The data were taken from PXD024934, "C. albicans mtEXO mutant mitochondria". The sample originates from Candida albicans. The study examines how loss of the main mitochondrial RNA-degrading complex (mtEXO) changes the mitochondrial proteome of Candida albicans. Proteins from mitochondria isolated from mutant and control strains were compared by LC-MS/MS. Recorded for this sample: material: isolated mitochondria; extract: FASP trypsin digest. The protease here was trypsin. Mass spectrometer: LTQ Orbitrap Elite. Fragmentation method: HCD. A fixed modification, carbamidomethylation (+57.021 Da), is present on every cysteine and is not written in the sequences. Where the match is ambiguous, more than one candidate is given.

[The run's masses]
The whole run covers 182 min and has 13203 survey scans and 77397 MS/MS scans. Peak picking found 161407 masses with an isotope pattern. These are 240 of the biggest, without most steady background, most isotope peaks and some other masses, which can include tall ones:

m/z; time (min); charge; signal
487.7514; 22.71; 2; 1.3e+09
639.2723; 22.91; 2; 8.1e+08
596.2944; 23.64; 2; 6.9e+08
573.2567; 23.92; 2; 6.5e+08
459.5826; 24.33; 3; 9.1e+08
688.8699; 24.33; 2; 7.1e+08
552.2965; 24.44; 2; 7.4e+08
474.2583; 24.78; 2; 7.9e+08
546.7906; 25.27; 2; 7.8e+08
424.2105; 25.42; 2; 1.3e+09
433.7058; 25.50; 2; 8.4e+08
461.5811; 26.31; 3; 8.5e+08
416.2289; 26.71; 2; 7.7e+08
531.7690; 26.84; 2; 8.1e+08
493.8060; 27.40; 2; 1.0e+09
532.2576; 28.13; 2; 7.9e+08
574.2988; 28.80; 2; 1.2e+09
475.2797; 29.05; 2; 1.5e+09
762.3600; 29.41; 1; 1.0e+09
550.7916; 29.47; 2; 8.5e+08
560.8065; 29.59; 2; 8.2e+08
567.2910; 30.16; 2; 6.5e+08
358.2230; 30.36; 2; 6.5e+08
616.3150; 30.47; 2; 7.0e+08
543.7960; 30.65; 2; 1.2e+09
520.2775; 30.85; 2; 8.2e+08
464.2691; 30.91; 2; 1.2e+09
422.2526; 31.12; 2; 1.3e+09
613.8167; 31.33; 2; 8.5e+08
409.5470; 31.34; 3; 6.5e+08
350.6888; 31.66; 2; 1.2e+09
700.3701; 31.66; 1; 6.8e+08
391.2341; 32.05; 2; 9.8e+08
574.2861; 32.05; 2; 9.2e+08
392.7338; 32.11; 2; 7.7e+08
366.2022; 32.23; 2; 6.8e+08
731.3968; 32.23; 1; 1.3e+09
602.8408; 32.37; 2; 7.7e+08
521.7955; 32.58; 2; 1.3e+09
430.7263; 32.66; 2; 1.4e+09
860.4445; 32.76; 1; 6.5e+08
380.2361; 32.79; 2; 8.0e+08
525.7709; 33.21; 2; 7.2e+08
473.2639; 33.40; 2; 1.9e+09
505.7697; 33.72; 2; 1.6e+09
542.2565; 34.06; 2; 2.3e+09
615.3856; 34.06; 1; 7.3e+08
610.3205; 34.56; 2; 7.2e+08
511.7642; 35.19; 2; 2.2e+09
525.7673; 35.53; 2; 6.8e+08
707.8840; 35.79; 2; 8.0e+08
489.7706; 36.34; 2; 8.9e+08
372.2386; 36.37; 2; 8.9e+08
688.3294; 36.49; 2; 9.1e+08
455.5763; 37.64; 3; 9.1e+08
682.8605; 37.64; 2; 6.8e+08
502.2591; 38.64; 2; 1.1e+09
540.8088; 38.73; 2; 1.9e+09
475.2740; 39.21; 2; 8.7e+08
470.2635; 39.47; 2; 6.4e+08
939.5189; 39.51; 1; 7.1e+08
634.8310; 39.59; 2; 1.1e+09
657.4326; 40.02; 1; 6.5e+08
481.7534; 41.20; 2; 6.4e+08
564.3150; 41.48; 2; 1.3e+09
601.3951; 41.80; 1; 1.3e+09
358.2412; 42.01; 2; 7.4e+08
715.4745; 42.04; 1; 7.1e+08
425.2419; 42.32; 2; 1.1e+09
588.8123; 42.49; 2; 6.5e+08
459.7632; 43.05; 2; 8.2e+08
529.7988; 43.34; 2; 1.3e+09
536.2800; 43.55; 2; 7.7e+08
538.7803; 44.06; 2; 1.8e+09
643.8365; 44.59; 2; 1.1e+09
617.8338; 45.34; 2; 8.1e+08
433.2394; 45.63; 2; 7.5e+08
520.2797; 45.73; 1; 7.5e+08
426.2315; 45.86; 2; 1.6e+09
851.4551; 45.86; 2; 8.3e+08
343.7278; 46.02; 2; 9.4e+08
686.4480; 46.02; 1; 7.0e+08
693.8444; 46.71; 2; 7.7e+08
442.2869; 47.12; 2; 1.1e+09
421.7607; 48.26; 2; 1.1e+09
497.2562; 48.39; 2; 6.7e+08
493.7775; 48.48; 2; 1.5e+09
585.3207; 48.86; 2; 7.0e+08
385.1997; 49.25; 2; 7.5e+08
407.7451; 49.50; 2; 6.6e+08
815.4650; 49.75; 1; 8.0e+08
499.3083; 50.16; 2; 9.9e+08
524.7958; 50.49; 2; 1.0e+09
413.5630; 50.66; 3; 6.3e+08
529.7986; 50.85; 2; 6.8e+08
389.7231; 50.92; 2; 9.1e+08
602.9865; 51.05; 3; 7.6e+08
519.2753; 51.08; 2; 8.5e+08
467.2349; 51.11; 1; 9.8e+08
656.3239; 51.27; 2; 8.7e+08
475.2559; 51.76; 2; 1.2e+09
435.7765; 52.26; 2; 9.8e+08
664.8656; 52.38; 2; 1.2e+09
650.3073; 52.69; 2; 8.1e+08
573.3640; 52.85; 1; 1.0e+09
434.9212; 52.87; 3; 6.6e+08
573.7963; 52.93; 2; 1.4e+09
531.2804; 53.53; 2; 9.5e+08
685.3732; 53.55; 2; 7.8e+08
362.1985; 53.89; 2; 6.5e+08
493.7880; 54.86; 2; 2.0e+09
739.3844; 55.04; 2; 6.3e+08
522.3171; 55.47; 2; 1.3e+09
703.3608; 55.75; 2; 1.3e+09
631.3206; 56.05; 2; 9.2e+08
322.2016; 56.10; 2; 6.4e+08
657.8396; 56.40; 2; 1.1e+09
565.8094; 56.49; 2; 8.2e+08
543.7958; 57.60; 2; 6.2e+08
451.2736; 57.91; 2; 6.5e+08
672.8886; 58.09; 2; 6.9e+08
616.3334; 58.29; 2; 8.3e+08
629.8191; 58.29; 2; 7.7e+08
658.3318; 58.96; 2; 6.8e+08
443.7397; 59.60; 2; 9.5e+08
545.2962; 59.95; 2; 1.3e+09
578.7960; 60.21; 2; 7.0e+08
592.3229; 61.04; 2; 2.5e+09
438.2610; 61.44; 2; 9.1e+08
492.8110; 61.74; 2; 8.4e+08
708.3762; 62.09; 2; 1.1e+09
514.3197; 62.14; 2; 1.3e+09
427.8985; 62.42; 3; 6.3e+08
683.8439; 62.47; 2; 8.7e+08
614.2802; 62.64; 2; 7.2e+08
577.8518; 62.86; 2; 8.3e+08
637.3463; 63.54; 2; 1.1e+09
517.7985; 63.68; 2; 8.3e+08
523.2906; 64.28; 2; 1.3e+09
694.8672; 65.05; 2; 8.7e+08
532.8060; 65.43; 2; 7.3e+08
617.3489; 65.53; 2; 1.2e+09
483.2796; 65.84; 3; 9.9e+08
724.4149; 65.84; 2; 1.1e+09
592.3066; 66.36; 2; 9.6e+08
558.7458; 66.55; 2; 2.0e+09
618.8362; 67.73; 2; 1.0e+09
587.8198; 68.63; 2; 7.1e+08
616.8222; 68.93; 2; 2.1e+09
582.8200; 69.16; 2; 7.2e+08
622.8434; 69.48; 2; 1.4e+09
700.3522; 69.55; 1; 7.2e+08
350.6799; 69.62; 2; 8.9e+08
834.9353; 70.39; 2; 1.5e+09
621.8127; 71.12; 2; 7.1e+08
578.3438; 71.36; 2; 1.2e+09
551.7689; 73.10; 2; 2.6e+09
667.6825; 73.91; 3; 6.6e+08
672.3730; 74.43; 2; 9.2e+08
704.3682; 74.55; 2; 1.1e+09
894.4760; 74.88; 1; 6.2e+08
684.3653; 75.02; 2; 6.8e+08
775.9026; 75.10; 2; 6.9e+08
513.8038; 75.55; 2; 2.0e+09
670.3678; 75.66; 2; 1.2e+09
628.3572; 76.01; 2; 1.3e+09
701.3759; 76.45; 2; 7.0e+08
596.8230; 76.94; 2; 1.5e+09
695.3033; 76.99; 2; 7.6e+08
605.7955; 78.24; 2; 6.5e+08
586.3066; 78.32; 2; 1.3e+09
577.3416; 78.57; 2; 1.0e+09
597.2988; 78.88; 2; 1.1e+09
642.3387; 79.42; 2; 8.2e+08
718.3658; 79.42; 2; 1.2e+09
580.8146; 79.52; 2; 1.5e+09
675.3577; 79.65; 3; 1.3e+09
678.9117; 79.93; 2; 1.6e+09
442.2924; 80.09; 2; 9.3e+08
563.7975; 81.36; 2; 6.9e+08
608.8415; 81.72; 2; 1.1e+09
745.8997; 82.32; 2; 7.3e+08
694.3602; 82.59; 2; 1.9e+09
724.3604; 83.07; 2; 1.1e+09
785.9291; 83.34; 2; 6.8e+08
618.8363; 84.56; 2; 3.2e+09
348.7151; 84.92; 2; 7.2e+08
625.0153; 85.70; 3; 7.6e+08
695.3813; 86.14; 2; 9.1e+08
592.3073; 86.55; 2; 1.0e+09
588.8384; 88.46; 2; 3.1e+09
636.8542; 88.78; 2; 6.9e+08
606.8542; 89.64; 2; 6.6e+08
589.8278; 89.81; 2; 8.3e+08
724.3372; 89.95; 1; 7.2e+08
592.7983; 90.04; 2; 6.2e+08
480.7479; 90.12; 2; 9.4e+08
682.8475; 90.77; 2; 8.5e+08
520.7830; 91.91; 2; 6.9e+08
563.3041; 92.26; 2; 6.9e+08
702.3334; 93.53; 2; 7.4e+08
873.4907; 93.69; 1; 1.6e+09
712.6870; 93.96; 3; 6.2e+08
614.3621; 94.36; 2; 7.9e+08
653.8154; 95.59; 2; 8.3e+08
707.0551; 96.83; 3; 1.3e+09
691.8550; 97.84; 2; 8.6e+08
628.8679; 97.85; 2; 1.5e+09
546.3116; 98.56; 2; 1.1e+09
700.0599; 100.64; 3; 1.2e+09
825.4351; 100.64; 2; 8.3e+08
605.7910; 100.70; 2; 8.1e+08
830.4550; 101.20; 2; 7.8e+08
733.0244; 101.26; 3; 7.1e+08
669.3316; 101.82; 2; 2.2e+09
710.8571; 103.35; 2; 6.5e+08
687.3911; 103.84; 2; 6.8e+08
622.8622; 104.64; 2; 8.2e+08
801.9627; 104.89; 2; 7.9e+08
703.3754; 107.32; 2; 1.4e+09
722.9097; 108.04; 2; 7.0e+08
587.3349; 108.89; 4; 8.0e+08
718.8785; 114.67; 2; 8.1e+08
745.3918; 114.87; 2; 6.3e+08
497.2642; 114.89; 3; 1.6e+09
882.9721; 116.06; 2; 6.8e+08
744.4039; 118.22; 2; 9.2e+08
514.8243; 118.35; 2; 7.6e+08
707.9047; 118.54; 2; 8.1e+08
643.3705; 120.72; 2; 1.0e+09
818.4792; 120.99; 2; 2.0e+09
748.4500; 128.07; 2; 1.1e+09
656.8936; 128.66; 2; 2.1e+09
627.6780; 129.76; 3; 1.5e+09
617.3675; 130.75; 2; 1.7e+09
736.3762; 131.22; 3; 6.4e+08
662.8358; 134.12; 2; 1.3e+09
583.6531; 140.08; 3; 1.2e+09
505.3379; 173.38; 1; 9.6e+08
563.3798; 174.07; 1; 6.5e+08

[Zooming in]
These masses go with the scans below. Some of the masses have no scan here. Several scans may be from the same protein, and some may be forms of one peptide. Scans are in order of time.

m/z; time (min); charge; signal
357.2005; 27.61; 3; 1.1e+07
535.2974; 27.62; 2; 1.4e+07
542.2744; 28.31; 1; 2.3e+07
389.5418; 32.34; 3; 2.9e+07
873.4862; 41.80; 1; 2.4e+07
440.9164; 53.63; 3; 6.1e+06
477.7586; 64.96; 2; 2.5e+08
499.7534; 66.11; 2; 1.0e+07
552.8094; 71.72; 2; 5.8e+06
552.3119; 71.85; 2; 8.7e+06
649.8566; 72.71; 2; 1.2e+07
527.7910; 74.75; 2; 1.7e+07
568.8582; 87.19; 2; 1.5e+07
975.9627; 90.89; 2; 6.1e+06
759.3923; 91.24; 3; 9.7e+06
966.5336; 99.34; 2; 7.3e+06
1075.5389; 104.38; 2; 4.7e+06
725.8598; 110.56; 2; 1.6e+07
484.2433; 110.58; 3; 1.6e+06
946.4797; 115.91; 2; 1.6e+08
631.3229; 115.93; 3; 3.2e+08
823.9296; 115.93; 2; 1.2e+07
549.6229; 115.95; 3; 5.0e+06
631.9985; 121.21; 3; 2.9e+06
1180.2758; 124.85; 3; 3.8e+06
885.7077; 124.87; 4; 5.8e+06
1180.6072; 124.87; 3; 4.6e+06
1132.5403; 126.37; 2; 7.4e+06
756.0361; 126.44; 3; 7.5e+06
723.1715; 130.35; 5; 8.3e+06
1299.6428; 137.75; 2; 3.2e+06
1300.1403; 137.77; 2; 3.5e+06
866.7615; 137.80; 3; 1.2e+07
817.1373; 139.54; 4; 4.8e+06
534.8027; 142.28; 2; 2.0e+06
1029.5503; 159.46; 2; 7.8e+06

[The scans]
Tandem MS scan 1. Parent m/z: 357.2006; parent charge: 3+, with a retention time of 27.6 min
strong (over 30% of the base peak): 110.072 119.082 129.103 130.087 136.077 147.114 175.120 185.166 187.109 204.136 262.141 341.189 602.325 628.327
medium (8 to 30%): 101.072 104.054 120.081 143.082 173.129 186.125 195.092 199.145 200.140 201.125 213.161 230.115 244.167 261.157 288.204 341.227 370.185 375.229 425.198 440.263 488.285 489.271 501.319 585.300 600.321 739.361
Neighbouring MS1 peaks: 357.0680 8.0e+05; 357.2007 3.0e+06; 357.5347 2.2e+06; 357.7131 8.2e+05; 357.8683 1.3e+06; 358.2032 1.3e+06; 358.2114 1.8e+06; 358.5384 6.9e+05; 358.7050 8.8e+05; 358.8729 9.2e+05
First choice: LVTQGMVHGK
Reliability: 0.99
Source protein: leucine--tRNA ligase (NAM2, A0A1D8PQ56)
Labelled peaks: {"147.114": "y1", "204.136": "y2", "440.263": "y4", "628.327": "y6", "213.161": "b2", "129.103": "y1-H2O", "130.087": "y1-NH3", "186.125": "y2-H2O", "187.109": "y2-NH3", "739.361": "y7-NH3", "370.185": "y7-NH3(2+)", "185.166": "a2", "173.129": "internal-VT-CO", "201.125": "internal-VT", "230.115": "internal-TQ", "425.198": "internal-GMVH", "101.072": "Imm-Q", "104.054": "Imm-M", "110.072": "Imm-H"}

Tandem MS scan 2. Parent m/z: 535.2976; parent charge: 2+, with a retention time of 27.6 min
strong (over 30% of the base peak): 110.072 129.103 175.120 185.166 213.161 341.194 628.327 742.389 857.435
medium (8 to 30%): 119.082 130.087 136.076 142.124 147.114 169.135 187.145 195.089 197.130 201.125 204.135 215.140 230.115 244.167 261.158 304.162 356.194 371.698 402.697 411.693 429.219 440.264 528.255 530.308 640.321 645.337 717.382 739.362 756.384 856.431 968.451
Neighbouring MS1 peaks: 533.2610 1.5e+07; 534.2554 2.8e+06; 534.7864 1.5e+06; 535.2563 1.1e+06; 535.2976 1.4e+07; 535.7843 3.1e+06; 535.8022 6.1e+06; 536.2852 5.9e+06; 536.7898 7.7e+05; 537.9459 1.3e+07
Same neutral mass as scan 1, in a different charge state and at about the same time. The peaks in common include scan 1's b2, y1, y2, y4 and y6.
First choice: LVTQGMVHGK
Reliability: 0.99
Source protein: leucine--tRNA ligase (NAM2, A0A1D8PQ56)
Labelled peaks: {"147.114": "y1", "204.135": "y2", "341.194": "y3", "440.264": "y4", "628.327": "y6", "756.384": "y7", "857.435": "y8", "429.219": "y8(2+)", "213.161": "b2", "129.103": "y1-H2O", "130.087": "y1-NH3", "739.362": "y7-NH3", "185.166": "a2", "195.089": "internal-HG", "201.125": "internal-VT", "230.115": "internal-TQ", "110.072": "Imm-H"}
Likely interfering peptide: LTNPDQVQR, 2+, precursor 535.79. Ions: y1 175.120, b2 215.140, y4 530.308, y5 645.337, y6 742.389, y7 856.431

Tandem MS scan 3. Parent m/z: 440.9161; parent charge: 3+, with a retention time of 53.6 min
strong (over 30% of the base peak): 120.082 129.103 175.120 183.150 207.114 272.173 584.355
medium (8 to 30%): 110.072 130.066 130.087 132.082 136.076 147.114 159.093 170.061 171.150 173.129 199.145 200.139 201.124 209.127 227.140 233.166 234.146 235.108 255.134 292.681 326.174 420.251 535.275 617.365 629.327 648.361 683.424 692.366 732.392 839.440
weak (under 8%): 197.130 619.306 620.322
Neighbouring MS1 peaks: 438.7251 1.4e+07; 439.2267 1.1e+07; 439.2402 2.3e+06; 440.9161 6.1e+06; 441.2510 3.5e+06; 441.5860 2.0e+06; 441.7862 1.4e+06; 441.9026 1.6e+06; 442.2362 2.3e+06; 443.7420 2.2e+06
First choice: ASIPIDVHNNIK
Reliability: 0.60
Close rivals: anything else - 0.40
Source protein: a variant or close relative of leucine--tRNA ligase (NAM2, A0A1D8PQ56), if the peptide is right
Labelled peaks: {"147.114": "y1", "839.440": "y7", "129.103": "y1-H2O", "130.087": "y1-NH3", "110.072": "Imm-H"}

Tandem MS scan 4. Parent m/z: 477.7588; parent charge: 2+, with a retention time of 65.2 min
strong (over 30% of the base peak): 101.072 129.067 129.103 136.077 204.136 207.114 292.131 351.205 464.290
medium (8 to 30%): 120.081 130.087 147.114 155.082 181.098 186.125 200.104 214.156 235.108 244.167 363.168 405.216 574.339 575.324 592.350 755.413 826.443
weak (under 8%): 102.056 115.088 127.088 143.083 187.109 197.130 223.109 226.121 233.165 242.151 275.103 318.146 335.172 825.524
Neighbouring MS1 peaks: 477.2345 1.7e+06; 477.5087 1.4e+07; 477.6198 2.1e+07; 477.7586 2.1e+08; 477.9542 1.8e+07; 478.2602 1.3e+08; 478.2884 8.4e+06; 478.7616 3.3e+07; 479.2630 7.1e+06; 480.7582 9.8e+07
First choice: GAAYQIFGK
Reliability: 0.99
Source protein: F1F0 ATP synthase subunit k (ATP19, A0A1D8PFD4)
Labelled peaks: {"147.114": "y1", "204.136": "y2", "351.205": "y3", "464.290": "y4", "592.350": "y5", "755.413": "y6", "826.443": "y7", "129.067": "b2", "200.104": "b3", "363.168": "b4", "129.103": "y1-H2O", "130.087": "y1-NH3", "186.125": "y2-H2O", "187.109": "y2-NH3", "575.324": "y5-NH3", "405.216": "y7-NH3(2+)", "101.072": "a2", "335.172": "a4", "115.088": "internal-AA-CO", "143.083": "internal-AA", "207.114": "internal-AY-CO", "214.156": "internal-QI-CO", "235.108": "internal-AY", "242.151": "internal-QI", "292.131": "internal-YQ", "120.081": "Imm-F", "136.077": "Imm-Y"}

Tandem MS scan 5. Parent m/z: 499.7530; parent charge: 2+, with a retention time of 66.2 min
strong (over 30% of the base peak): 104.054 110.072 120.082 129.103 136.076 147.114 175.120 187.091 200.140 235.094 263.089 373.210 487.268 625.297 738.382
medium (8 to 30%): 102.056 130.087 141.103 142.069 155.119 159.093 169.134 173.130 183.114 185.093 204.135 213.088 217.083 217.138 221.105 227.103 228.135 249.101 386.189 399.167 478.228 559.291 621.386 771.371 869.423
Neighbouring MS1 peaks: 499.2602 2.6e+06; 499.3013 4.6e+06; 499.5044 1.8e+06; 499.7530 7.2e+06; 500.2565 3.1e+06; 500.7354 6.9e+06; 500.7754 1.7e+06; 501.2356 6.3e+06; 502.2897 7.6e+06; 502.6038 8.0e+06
First choice: NLPDWPEK
Reliability: 0.98
Source protein: leucine--tRNA ligase (NAM2, A0A1D8PQ56)
Labelled peaks: {"147.114": "y1", "373.210": "y3", "559.291": "y4", "771.371": "y6", "386.189": "y6(2+)", "228.135": "b2", "129.103": "y1-H2O", "130.087": "y1-NH3", "200.140": "a2", "399.167": "internal-PDW", "102.056": "Imm-E", "159.093": "Imm-W"}

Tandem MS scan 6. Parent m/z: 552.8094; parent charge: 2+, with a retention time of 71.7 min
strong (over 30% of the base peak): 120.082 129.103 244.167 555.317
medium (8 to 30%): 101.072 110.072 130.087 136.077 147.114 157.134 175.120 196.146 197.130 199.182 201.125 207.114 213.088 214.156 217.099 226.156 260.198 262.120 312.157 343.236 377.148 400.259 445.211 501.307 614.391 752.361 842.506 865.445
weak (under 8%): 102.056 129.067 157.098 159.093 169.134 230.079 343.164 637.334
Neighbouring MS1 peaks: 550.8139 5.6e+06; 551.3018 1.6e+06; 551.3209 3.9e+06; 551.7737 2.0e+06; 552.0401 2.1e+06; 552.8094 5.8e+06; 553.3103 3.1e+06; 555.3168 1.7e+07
First choice: FNDLITGPVK as its M+1 isotope
Reliability: 0.90
Source protein: leucine--tRNA ligase (NAM2, A0A1D8PQ56)
Labelled peaks: {"147.114": "y1", "343.236": "y3", "400.259": "y4", "501.307": "y5", "614.391": "y6", "842.506": "y8", "262.120": "b2", "377.148": "b3", "129.103": "y1-H2O", "130.087": "y1-NH3", "343.164": "internal-NDL", "120.082": "Imm-F"}

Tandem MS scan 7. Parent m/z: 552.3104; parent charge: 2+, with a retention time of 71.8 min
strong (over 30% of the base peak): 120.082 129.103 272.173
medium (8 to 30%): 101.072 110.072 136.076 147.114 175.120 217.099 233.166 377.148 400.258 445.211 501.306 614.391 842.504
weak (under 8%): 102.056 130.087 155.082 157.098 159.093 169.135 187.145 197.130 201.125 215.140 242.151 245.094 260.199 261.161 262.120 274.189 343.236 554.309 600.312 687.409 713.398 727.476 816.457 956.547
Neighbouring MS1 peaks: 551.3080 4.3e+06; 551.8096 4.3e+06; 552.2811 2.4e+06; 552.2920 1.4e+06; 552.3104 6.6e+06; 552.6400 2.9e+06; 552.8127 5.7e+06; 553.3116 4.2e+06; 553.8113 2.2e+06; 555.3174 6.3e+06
First choice: FNDLITGPVK
Reliability: 0.99
Source protein: leucine--tRNA ligase (NAM2, A0A1D8PQ56)
Labelled peaks: {"147.114": "y1", "343.236": "y3", "400.258": "y4", "501.306": "y5", "614.391": "y6", "727.476": "y7", "842.504": "y8", "956.547": "y9", "262.120": "b2", "377.148": "b3", "129.103": "y1-H2O", "130.087": "y1-NH3", "242.151": "y5-H2O(2+)", "245.094": "b2-NH3", "155.082": "internal-GP", "169.135": "internal-PV-CO", "187.145": "internal-IT-CO", "197.130": "internal-PV", "215.140": "internal-IT", "120.082": "Imm-F"}

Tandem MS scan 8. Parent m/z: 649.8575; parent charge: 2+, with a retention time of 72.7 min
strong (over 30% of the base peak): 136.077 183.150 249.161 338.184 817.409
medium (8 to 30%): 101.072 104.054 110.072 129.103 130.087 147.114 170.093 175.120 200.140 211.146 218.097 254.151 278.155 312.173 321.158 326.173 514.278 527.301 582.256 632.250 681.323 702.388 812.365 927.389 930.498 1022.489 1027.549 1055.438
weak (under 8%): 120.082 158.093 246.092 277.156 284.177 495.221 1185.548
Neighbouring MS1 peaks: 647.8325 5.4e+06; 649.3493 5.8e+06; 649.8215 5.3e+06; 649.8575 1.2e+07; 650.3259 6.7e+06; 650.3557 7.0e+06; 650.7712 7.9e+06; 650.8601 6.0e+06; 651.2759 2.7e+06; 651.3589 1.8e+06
First choice: ASIPIDVDNNIK
Reliability: 0.90
Source protein: leucine--tRNA ligase (NAM2, A0A1D8PQ56)
Labelled peaks: {"147.114": "y1", "702.388": "y6", "817.409": "y7", "930.498": "y8", "1027.549": "y9", "514.278": "y9(2+)", "129.103": "y1-H2O", "130.087": "y1-NH3", "254.151": "b3-H2O", "1022.489": "b10-NH3", "326.173": "internal-PID"}
Likely interfering peptide: NMQDMVEDYR, 2+, precursor 650.77. Ions: y1 175.120, b2 246.092, y2 338.184, y4 582.256, y5 681.323, y6 812.365, y7 927.389

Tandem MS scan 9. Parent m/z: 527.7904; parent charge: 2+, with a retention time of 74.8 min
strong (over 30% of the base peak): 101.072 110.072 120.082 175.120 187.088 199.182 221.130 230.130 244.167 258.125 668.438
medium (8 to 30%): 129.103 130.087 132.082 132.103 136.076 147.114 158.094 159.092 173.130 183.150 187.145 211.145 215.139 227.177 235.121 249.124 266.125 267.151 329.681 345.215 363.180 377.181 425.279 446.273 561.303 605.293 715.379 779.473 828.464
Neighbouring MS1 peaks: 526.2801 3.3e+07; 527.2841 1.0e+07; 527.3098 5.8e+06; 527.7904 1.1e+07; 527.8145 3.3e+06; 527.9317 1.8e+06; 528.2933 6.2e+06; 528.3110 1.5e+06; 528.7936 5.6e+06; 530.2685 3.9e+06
First choice: not identified

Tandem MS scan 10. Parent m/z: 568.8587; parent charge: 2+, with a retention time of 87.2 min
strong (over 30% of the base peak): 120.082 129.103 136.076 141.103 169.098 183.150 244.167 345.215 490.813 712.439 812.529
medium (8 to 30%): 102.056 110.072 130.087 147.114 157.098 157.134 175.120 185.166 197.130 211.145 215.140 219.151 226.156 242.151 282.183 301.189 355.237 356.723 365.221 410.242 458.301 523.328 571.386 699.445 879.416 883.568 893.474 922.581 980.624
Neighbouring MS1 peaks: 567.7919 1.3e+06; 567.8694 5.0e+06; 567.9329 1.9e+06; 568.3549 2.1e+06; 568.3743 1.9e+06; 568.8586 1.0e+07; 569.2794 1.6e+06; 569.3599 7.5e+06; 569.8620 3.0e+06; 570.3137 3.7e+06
First choice: GVPAIQIITPK
Reliability: 0.99
Source protein: leucine--tRNA ligase (NAM2, A0A1D8PQ56)
Labelled peaks: {"147.114": "y1", "244.167": "y2", "345.215": "y3", "458.301": "y4", "571.386": "y5", "699.445": "y6", "812.529": "y7", "883.568": "y8", "980.624": "y9", "490.813": "y9(2+)", "157.098": "b2", "130.087": "y1-NH3", "129.103": "a2", "226.156": "a3", "282.183": "internal-PAI", "355.237": "internal-IQI", "410.242": "internal-PAIQ", "523.328": "internal-PAIQI"}

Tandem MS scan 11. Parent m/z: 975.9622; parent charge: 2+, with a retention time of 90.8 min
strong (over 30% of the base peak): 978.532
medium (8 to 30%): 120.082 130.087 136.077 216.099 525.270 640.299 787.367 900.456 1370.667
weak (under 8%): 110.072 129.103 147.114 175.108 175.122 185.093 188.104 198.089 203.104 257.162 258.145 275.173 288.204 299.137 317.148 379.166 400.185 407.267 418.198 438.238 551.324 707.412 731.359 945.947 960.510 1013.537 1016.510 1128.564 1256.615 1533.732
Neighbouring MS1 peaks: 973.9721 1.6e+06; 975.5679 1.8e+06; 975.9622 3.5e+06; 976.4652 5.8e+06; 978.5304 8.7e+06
First choice: TTNTYNQDLIFDSYQK
Reliability: 0.99
Source protein: leucine--tRNA ligase (NAM2, A0A1D8PQ56)
Labelled peaks: {"147.114": "y1", "275.173": "y2", "438.238": "y3", "525.270": "y4", "640.299": "y5", "787.367": "y6", "900.456": "y7", "1013.537": "y8", "1128.564": "y9", "1256.615": "y10", "1370.667": "y11", "1533.732": "y12", "203.104": "b2", "317.148": "b3", "418.198": "b4", "129.103": "y1-H2O", "130.087": "y1-NH3", "257.162": "y2-H2O", "258.145": "y2-NH3", "185.093": "b2-H2O", "299.137": "b3-H2O", "400.185": "b4-H2O", "175.108": "a2", "188.104": "internal-TN-CO", "198.089": "internal-TN-H2O", "216.099": "internal-TN", "379.166": "internal-NTY", "120.082": "Imm-F", "136.077": "Imm-Y"}

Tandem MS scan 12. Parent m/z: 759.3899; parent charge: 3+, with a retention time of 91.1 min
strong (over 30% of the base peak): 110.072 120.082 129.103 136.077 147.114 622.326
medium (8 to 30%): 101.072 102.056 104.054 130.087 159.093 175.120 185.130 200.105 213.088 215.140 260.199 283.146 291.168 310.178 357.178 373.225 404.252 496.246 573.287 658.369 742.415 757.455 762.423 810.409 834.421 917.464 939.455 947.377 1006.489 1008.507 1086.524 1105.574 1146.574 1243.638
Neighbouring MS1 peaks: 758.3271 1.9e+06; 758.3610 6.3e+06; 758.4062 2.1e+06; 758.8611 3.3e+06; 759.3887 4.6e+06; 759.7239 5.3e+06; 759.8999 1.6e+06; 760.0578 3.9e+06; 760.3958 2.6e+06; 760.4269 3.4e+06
First choice: KGTLEDSSVLTHGLNDIGEYK
Reliability: 0.90
Source protein: leucine--tRNA ligase (NAM2, A0A1D8PQ56)
Labelled peaks: {"147.114": "y1", "310.178": "y2", "496.246": "y4", "1008.507": "y9", "573.287": "y10(2+)", "917.464": "b9", "834.421": "b16(2+)", "129.103": "y1-H2O", "130.087": "y1-NH3", "357.178": "b7-H2O(2+)", "102.056": "Imm-E", "110.072": "Imm-H", "136.077": "Imm-Y"}

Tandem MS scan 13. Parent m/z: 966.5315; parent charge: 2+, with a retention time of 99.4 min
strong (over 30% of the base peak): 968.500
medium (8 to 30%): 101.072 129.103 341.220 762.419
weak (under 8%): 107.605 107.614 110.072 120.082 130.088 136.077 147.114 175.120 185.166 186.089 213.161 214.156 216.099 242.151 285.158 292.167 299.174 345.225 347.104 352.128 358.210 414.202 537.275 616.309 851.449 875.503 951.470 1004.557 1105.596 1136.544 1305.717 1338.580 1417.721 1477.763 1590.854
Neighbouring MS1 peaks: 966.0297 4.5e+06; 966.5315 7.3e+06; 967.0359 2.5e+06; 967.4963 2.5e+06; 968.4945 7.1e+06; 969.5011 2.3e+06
First choice: VIQLGDSITEIPKDQFK as its M+1 isotope
Reliability: 0.99
Source protein: leucine--tRNA ligase (NAM2, A0A1D8PQ56)
Labelled peaks: {"147.114": "y1", "537.275": "y4", "762.419": "y6", "875.503": "y7", "1004.557": "y8", "1105.596": "y9", "1305.717": "y11", "1477.763": "y13", "1590.854": "y14", "213.161": "b2", "341.220": "b3", "129.103": "y1-H2O", "130.088": "y1-NH3", "851.449": "y15-NH3(2+)", "185.166": "a2", "299.174": "internal-QLG", "414.202": "internal-QLGD", "616.309": "internal-PKDQF", "101.072": "Imm-Q", "120.082": "Imm-F"}

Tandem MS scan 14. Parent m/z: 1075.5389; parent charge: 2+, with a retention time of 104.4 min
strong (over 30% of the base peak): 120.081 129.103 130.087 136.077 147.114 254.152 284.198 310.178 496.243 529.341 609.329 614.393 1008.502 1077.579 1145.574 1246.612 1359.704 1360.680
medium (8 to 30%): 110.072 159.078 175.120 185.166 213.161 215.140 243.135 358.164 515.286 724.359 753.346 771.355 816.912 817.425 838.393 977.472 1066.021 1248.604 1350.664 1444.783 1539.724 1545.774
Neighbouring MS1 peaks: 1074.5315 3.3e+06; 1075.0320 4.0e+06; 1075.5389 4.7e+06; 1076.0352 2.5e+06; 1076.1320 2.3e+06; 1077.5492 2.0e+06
First choice: GTLEDSSVLTHGLNDIGEYK as its M+2 isotope
Reliability: 0.99
Source protein: leucine--tRNA ligase (NAM2, A0A1D8PQ56)
Labelled peaks: {"147.114": "y1", "310.178": "y2", "496.243": "y4", "609.329": "y5", "724.359": "y6", "838.393": "y7", "1008.502": "y9", "1145.574": "y10", "1246.612": "y11", "1359.704": "y12", "1545.774": "y14", "816.912": "y15(2+)", "159.078": "b2", "1539.724": "b15", "129.103": "y1-H2O", "130.087": "y1-NH3", "254.152": "b3-H2O", "771.355": "b8-H2O", "1066.021": "precursor-NH3(2+)", "185.166": "internal-VL-CO", "213.161": "internal-VL", "215.140": "internal-TL", "243.135": "internal-LE", "358.164": "internal-LED", "110.072": "Imm-H", "136.077": "Imm-Y"}

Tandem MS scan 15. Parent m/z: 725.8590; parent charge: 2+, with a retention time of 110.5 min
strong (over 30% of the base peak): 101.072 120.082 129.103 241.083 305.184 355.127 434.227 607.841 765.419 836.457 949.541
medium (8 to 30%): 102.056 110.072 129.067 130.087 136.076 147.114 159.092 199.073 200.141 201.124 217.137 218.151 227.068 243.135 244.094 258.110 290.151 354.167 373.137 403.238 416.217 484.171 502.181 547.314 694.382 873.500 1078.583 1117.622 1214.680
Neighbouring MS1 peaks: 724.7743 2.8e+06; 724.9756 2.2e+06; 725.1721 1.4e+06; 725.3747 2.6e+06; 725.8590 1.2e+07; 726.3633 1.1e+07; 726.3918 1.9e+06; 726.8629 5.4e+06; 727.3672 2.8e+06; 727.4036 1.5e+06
First choice: EDQELAAFIESAK
Reliability: 0.99
Source protein: leucine--tRNA ligase (NAM2, A0A1D8PQ56)
Labelled peaks: {"147.114": "y1", "218.151": "y2", "305.184": "y3", "434.227": "y4", "547.314": "y5", "694.382": "y6", "765.419": "y7", "836.457": "y8", "949.541": "y9", "1078.583": "y10", "373.137": "b3", "502.181": "b4", "129.103": "y1-H2O", "130.087": "y1-NH3", "200.141": "y2-H2O", "201.124": "y2-NH3", "416.217": "y4-H2O", "227.068": "b2-H2O", "355.127": "b3-H2O", "484.171": "b4-H2O", "102.056": "a1", "243.135": "internal-EL", "244.094": "internal-DQ", "258.110": "internal-QE", "290.151": "internal-AAF", "403.238": "internal-LAAF", "101.072": "Imm-Q", "120.082": "Imm-F"}

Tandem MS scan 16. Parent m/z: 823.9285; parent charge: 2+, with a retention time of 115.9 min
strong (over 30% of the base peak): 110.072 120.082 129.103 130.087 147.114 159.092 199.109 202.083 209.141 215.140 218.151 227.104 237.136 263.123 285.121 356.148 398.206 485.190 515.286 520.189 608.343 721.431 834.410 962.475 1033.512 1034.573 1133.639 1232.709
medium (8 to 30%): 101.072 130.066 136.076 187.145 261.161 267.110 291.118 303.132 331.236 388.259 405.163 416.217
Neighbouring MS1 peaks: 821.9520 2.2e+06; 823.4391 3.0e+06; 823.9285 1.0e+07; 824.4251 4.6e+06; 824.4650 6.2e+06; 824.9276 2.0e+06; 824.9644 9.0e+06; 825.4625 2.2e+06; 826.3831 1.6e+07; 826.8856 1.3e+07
First choice: PEEEKFIQEWLAK
Reliability: 0.99
Source protein: F1F0 ATP synthase subunit k (ATP19, A0A1D8PFD4)
Labelled peaks: {"147.114": "y1", "218.151": "y2", "331.236": "y3", "1034.573": "y8", "227.104": "b2", "356.148": "b3", "485.190": "b4", "129.103": "y1-H2O", "130.087": "y1-NH3", "199.109": "a2", "101.072": "Imm-Q", "120.082": "Imm-F", "159.092": "Imm-W"}

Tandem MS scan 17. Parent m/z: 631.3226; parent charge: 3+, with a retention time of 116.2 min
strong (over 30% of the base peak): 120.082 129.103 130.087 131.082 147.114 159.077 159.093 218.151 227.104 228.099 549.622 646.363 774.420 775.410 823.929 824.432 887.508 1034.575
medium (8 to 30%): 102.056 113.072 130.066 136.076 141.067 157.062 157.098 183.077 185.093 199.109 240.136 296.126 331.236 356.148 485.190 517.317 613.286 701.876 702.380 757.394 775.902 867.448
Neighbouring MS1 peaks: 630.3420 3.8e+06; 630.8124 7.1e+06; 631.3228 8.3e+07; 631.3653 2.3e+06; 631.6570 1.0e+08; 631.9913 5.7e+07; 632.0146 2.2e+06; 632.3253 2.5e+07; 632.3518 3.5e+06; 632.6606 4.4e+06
Relative to scan 16, this peptide measures about 245.10 Da heavier. The two peak together, so the shorter may have broken off the longer in the ion source. Shared peaks include scan 16's y1, y2, y3 and y8.
First choice: ASSPEEEKFIQEWLAK
Reliability: 0.99
Source protein: F1F0 ATP synthase subunit k (ATP19, A0A1D8PFD4)
Labelled peaks: {"147.114": "y1", "218.151": "y2", "331.236": "y3", "517.317": "y4", "646.363": "y5", "774.420": "y6", "887.508": "y7", "1034.575": "y8", "775.410": "y12(2+)", "823.929": "y13(2+)", "549.622": "y13(3+)", "867.448": "y14(2+)", "159.077": "b2", "129.103": "y1-H2O", "130.087": "y1-NH3", "757.394": "y6-NH3", "701.876": "y11-H2O(2+)", "141.067": "b2-H2O", "228.099": "b3-H2O", "131.082": "a2", "157.098": "internal-SP-CO", "185.093": "internal-SP", "199.109": "internal-PE-CO", "227.104": "internal-PE", "356.148": "internal-PEE", "485.190": "internal-PEEE", "613.286": "internal-PEEEK", "102.056": "Imm-E", "120.082": "Imm-F", "159.093": "Imm-W", "702.380": "y11-H2O(2+) 13C", "824.432": "y13(2+) 13C"}

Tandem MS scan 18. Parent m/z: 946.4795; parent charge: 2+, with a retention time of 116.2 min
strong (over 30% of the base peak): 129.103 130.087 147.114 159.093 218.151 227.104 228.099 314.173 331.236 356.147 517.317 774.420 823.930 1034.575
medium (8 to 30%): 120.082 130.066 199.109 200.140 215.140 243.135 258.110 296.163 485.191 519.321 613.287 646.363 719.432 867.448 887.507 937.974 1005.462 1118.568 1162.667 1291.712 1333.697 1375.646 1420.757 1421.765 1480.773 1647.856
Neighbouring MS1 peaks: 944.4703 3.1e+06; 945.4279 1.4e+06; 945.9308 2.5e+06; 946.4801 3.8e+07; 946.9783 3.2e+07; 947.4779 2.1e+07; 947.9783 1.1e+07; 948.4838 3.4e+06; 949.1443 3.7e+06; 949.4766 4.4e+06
Same neutral mass as scan 17, in a different charge state and at about the same time. Shared peaks include that scan's y3, y4, y5, y6, y7, y8, y13(2+) and y14(2+).
First choice: ASSPEEEKFIQEWLAK
Reliability: 0.99
Source protein: F1F0 ATP synthase subunit k (ATP19, A0A1D8PFD4)
Labelled peaks: {"147.114": "y1", "218.151": "y2", "331.236": "y3", "517.317": "y4", "646.363": "y5", "774.420": "y6", "887.507": "y7", "1034.575": "y8", "1162.667": "y9", "1291.712": "y10", "1420.757": "y11", "823.930": "y13(2+)", "867.448": "y14(2+)", "1005.462": "b9", "1375.646": "b12", "129.103": "y1-H2O", "130.087": "y1-NH3", "200.140": "y2-H2O", "228.099": "b3-H2O", "937.974": "precursor-NH3(2+)", "199.109": "internal-PE-CO", "227.104": "internal-PE", "258.110": "internal-QE", "356.147": "internal-PEE", "485.191": "internal-PEEE", "613.287": "internal-PEEEK", "120.082": "Imm-F", "159.093": "Imm-W", "1421.765": "y11 13C"}

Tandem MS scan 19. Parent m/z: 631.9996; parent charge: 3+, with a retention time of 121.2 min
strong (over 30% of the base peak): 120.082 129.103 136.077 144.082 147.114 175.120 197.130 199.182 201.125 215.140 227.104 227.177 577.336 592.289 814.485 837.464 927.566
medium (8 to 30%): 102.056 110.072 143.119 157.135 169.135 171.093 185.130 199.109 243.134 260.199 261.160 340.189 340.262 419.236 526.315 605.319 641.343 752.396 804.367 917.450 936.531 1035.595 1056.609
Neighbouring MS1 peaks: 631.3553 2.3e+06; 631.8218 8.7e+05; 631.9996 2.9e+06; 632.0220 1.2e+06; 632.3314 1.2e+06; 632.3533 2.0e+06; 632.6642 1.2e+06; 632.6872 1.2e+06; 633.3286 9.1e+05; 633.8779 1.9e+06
First choice: unassigned

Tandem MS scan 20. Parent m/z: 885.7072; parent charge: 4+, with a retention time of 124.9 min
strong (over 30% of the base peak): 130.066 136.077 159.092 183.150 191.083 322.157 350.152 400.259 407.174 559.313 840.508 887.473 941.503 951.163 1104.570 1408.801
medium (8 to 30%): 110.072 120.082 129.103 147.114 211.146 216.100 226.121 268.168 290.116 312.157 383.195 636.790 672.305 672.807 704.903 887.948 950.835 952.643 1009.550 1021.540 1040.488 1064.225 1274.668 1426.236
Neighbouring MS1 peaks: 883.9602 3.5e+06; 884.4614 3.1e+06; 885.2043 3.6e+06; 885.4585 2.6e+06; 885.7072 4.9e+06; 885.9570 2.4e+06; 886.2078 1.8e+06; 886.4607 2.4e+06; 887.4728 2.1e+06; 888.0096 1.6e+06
First choice: YWGAPIPIVHCHDCGPVAVPDKDLPVMLPGVK as its M+2 isotope
Reliability: 0.60
Close rivals: anything else - 0.40
Source protein: leucine--tRNA ligase (NAM2, A0A1D8PQ56), if the peptide is right
Labelled peaks: {"147.114": "y1", "400.259": "y4", "840.508": "y8", "1408.801": "y13", "704.903": "y13(2+)", "950.835": "y26(3+)", "350.152": "b2", "407.174": "b3", "129.103": "y1-H2O", "322.157": "a2", "226.121": "internal-GAP", "268.168": "internal-PVA", "312.157": "internal-VPD", "383.195": "internal-AVPD", "110.072": "Imm-H", "136.077": "Imm-Y", "159.092": "Imm-W", "951.163": "y26(3+) 13C"}

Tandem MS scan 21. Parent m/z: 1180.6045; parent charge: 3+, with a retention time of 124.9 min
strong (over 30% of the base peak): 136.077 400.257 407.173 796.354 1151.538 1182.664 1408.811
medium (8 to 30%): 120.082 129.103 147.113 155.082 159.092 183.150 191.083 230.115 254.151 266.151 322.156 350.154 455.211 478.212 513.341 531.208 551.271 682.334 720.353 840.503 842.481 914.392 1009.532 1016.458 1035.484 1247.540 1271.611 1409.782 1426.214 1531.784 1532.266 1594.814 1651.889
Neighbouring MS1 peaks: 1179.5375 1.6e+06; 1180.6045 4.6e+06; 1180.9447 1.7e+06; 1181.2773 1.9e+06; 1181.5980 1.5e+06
First choice: YWGAPIPIVHCHDCGPVAVPDKDLPVMLPGVK as its M+2 isotope
Reliability: 0.90
Source protein: leucine--tRNA ligase (NAM2, A0A1D8PQ56)
Labelled peaks: {"147.113": "y1", "400.257": "y4", "513.341": "y5", "840.503": "y8", "1408.811": "y13", "1594.814": "y30(2+)", "350.154": "b2", "407.173": "b3", "478.212": "b4", "129.103": "y1-H2O", "322.156": "a2", "254.151": "internal-GPV", "136.077": "Imm-Y", "159.092": "Imm-W"}

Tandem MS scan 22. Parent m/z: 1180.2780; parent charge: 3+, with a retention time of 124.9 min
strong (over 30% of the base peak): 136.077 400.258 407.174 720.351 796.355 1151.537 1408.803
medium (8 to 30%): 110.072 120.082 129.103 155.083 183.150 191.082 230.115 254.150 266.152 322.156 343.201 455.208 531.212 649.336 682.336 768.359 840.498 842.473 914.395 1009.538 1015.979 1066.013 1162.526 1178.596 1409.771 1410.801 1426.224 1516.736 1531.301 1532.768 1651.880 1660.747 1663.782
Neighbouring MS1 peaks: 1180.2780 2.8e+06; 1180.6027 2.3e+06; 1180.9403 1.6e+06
First choice: YWGAPIPIVHCHDCGPVAVPDKDLPVMLPGVK as its M+1 isotope
Reliability: 0.60
Close rivals: anything else - 0.40
Source protein: leucine--tRNA ligase (NAM2, A0A1D8PQ56), if the peptide is right
Labelled peaks: {"400.258": "y4", "1408.803": "y13", "407.174": "b3", "1015.979": "b18(2+)", "129.103": "y1-H2O", "322.156": "a2", "254.150": "internal-GPV", "110.072": "Imm-H", "136.077": "Imm-Y"}

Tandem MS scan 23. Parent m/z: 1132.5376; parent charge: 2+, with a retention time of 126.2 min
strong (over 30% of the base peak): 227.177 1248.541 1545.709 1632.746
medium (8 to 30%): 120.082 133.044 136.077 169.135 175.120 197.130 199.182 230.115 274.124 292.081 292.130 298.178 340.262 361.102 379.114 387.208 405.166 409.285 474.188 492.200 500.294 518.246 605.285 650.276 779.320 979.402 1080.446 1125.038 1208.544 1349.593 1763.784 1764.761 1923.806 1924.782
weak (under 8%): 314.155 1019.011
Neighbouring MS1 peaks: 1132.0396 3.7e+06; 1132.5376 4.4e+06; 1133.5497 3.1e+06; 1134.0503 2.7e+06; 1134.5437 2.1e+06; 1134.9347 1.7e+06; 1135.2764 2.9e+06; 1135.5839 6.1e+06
First choice: LLICMSPVTPATAEECWER as its M+1 isotope
Reliability: 0.99
Source protein: leucine--tRNA ligase (NAM2, A0A1D8PQ56)
Labelled peaks: {"175.120": "y1", "650.276": "y4", "779.320": "y5", "979.402": "y7", "1080.446": "y8", "1248.541": "y10", "1349.593": "y11", "1545.709": "y13", "1632.746": "y14", "1763.784": "y15", "1923.806": "y16", "227.177": "b2", "340.262": "b3", "500.294": "b4", "199.182": "a2", "169.135": "internal-PV-CO", "197.130": "internal-PV", "274.124": "internal-IC", "292.081": "internal-CM", "298.178": "internal-PVT", "361.102": "internal-CMS-H2O", "379.114": "internal-CMS", "387.208": "internal-LIC", "405.166": "internal-ICM", "492.200": "internal-ICMS", "518.246": "internal-LICM", "133.044": "Imm-C(cam)"}

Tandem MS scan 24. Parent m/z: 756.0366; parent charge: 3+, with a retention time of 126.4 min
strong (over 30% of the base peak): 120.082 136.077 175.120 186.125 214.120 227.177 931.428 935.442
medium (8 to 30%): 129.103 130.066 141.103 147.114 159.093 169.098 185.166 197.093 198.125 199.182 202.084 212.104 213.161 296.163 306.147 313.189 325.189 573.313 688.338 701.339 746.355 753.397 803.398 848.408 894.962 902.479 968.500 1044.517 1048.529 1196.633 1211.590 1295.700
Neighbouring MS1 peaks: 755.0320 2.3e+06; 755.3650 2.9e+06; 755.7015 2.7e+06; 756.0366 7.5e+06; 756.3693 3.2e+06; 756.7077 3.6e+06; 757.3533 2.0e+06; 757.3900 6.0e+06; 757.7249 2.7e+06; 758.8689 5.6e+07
First choice: unknown

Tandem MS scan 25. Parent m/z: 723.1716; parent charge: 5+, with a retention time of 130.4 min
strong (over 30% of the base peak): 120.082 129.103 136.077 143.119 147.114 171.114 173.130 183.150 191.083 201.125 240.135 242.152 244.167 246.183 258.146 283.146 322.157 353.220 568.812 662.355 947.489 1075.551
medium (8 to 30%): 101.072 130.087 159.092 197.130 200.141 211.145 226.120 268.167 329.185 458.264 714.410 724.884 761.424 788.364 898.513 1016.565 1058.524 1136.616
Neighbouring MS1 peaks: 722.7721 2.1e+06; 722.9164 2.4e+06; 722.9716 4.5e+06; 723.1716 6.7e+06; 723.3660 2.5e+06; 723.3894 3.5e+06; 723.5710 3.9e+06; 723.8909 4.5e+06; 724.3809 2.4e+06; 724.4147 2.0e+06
First choice: YWGAPIPIIHCHDCGPVAVPDKDLPVMLPDVK as its M+2 isotope
Reliability: 0.60
Close rivals: anything else - 0.40
Source protein: a variant or close relative of leucine--tRNA ligase (NAM2, A0A1D8PQ56), if the peptide is right
Labelled peaks: {"147.114": "y1", "246.183": "y2", "458.264": "y4", "898.513": "y8", "129.103": "y1-H2O", "130.087": "y1-NH3", "724.884": "y13-H2O(2+)", "322.157": "a2", "226.120": "internal-GAP", "268.167": "internal-PVA", "136.077": "Imm-Y", "159.092": "Imm-W"}

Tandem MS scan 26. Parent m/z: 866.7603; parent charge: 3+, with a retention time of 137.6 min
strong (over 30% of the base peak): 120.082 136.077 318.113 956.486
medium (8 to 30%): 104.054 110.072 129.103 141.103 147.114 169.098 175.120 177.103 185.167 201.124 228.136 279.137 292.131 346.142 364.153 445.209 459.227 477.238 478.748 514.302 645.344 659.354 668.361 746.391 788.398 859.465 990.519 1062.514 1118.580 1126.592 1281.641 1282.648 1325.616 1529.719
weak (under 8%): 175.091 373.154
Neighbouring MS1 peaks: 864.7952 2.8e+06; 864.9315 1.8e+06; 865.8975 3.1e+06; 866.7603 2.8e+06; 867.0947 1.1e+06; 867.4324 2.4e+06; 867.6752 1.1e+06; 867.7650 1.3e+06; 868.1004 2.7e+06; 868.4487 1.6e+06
First choice: GFNVIHPMGWDAFGLPAENAAVER
Reliability: 0.90
Source protein: leucine--tRNA ligase (NAM2, A0A1D8PQ56)
Labelled peaks: {"175.120": "y1", "659.354": "y6", "788.398": "y7", "956.486": "y9", "478.748": "y9(2+)", "1126.592": "y11", "668.361": "b6", "477.238": "b9(2+)", "1325.616": "b12", "1529.719": "b14", "177.103": "a2", "141.103": "internal-PA-CO", "169.098": "internal-PA", "373.154": "internal-WDA", "104.054": "Imm-M", "110.072": "Imm-H", "120.082": "Imm-F"}

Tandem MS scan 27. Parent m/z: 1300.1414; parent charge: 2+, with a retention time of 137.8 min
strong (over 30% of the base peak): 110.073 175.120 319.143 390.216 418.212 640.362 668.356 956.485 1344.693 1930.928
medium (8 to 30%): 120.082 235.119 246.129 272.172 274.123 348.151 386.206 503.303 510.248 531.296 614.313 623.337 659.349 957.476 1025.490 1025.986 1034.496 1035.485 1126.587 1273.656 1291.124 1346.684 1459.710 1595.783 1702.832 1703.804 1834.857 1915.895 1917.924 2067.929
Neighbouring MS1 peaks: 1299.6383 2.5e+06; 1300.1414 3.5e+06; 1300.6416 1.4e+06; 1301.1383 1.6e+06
First choice: GFNVIHPMGWDAFGLPAENAAVER as its M+1 isotope
Reliability: 0.99
Source protein: leucine--tRNA ligase (NAM2, A0A1D8PQ56)
Labelled peaks: {"175.120": "y1", "659.349": "y6", "956.485": "y9", "1126.587": "y11", "1273.656": "y12", "1344.693": "y13", "1702.832": "y16", "1930.928": "y18", "1034.496": "y19(2+)", "319.143": "b3", "418.212": "b4", "531.296": "b5", "668.356": "b6", "386.206": "y3-NH3", "1025.490": "y19-H2O(2+)", "1025.986": "y19-NH3(2+)", "390.216": "a4", "503.303": "a5", "640.362": "a6", "1291.124": "precursor-NH3(2+)", "235.119": "internal-HP", "110.073": "Imm-H", "120.082": "Imm-F"}

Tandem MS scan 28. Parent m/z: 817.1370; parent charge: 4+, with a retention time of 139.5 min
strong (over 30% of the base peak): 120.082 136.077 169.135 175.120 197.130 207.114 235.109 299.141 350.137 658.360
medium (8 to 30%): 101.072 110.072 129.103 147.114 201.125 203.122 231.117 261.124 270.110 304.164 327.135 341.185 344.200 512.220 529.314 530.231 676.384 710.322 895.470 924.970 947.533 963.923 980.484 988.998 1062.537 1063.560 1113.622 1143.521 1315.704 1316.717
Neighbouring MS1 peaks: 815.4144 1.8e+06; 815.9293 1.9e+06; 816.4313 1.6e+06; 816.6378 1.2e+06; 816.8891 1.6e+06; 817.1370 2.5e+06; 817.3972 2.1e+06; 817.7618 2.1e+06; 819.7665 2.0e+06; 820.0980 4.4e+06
First choice: SFDIPVFTAPYVLGNYGHGAVMGCPGHDER as its M+2 isotope
Reliability: 0.60
Close rivals: anything else - 0.40
Source protein: leucine--tRNA ligase (NAM2, A0A1D8PQ56), if the peptide is right
Labelled peaks: {"175.120": "y1", "304.164": "y2", "710.322": "y6", "963.923": "y18(2+)", "1143.521": "y21(2+)", "235.109": "b2", "350.137": "b3", "207.114": "a2", "169.135": "internal-PV-CO", "197.130": "internal-PV", "203.122": "internal-VM-CO", "231.117": "internal-VM", "261.124": "internal-PY", "344.200": "internal-PVF", "110.072": "Imm-H", "120.082": "Imm-F", "136.077": "Imm-Y"}

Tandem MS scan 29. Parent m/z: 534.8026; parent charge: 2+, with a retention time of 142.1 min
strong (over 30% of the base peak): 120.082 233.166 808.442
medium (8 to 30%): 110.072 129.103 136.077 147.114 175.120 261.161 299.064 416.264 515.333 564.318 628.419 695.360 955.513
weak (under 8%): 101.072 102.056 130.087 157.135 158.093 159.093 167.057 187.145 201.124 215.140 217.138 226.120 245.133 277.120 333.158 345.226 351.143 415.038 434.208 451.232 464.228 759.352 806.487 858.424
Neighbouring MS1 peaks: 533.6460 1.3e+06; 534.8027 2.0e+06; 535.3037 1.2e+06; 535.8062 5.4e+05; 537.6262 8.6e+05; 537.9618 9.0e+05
First choice: IFLMLFER
Reliability: 0.99
Source protein: leucine--tRNA ligase (NAM2, A0A1D8PQ56)
Labelled peaks: {"175.120": "y1", "451.232": "y3", "564.318": "y4", "695.360": "y5", "808.442": "y6", "955.513": "y7", "261.161": "b2", "158.093": "y1-NH3", "434.208": "y3-NH3", "233.166": "a2", "217.138": "internal-LM-CO", "245.133": "internal-LM", "277.120": "internal-FE", "102.056": "Imm-E", "120.082": "Imm-F"}

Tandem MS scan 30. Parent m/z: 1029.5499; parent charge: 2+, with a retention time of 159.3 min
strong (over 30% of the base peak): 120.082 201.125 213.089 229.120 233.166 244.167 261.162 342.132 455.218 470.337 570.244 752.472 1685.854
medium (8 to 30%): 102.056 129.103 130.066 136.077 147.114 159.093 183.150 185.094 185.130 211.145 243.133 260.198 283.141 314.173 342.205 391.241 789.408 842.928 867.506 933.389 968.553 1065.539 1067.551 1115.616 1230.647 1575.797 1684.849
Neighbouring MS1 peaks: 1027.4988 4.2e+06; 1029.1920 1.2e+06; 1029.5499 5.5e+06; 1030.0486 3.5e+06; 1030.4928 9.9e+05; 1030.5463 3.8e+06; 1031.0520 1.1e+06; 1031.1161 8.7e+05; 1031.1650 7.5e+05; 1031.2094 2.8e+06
First choice: FLIPDELDFTDPANPLIK
Reliability: 0.99
Source protein: leucine--tRNA ligase (NAM2, A0A1D8PQ56)
Labelled peaks: {"147.114": "y1", "260.198": "y2", "470.337": "y4", "752.472": "y7", "867.506": "y8", "968.553": "y9", "1115.616": "y10", "1230.647": "y11", "1684.849": "y15", "842.928": "y15(2+)", "261.162": "b2", "129.103": "y1-H2O", "233.166": "a2", "183.150": "internal-IP-CO", "185.094": "internal-PD-CO", "201.125": "internal-LD-CO", "211.145": "internal-IP", "213.089": "internal-PD", "229.120": "internal-LD", "243.133": "internal-EL", "283.141": "internal-PAN", "342.132": "internal-PDE", "455.218": "internal-IPDE", "570.244": "internal-PDELD", "102.056": "Imm-E", "120.082": "Imm-F", "1685.854": "y15 13C"}

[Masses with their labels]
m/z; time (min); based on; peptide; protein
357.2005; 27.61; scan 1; LVTQGMVHGK; NAM2
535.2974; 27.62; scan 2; LVTQGMVHGK; NAM2
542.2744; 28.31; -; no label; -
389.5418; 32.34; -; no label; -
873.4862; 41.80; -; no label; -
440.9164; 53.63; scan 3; ASIPIDVHNNIK (uncertain); a variant or close relative of NAM2, if the peptide is right
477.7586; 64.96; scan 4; GAAYQIFGK; ATP19
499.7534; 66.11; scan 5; NLPDWPEK; NAM2
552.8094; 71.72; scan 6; FNDLITGPVK as its M+1 isotope; NAM2
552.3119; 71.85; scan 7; FNDLITGPVK; NAM2
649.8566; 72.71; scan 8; ASIPIDVDNNIK; NAM2
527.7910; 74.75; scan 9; no label; -
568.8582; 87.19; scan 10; GVPAIQIITPK; NAM2
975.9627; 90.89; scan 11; TTNTYNQDLIFDSYQK; NAM2
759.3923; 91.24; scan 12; KGTLEDSSVLTHGLNDIGEYK; NAM2
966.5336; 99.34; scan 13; VIQLGDSITEIPKDQFK as its M+1 isotope; NAM2
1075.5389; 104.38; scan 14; GTLEDSSVLTHGLNDIGEYK as its M+2 isotope; NAM2
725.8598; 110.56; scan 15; EDQELAAFIESAK; NAM2
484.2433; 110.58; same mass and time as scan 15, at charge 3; EDQELAAFIESAK; NAM2
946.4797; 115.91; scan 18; ASSPEEEKFIQEWLAK; ATP19
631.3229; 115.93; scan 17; ASSPEEEKFIQEWLAK; ATP19
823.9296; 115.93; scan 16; PEEEKFIQEWLAK; ATP19
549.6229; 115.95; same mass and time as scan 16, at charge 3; PEEEKFIQEWLAK; ATP19
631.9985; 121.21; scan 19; no label; -
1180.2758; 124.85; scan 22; YWGAPIPIVHCHDCGPVAVPDKDLPVMLPGVK as its M+1 isotope (uncertain); NAM2, if the peptide is right
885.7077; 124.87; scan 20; YWGAPIPIVHCHDCGPVAVPDKDLPVMLPGVK as its M+2 isotope (uncertain); NAM2, if the peptide is right
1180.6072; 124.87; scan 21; YWGAPIPIVHCHDCGPVAVPDKDLPVMLPGVK as its M+2 isotope; NAM2
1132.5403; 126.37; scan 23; LLICMSPVTPATAEECWER as its M+1 isotope; NAM2
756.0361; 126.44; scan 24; no label; -
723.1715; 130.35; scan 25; YWGAPIPIIHCHDCGPVAVPDKDLPVMLPDVK as its M+2 isotope (uncertain); a variant or close relative of NAM2, if the peptide is right
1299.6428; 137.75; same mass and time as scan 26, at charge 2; GFNVIHPMGWDAFGLPAENAAVER; NAM2
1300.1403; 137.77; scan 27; GFNVIHPMGWDAFGLPAENAAVER as its M+1 isotope; NAM2
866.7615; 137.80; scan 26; GFNVIHPMGWDAFGLPAENAAVER; NAM2
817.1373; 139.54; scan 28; SFDIPVFTAPYVLGNYGHGAVMGCPGHDER as its M+2 isotope (uncertain); NAM2, if the peptide is right
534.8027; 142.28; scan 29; IFLMLFER; NAM2
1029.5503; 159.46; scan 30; FLIPDELDFTDPANPLIK; NAM2

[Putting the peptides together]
- Scans 1, 2, 5, 6, 7, 8, 10, 11, 12, 13, 14, 15, 21, 23, 26, 27, 29 and 30: 15 peptides of leucine--tRNA ligase (NAM2, A0A1D8PQ56). These scans cover residues 31-54, 100-107, 170-177, 237-249, 267-278, 321-331, 345-365, 404-435, 546-555, 565-582, 648-664, 737-771 and 838-847 of its 861 residues. Scans 3, 20, 22, 25 and 28 may belong here too.
- Scans 4, 16, 17 and 18: 3 peptides of F1F0 ATP synthase subunit k (ATP19, A0A1D8PFD4). These scans cover residues 2-10 and 46-61 of its 67 residues.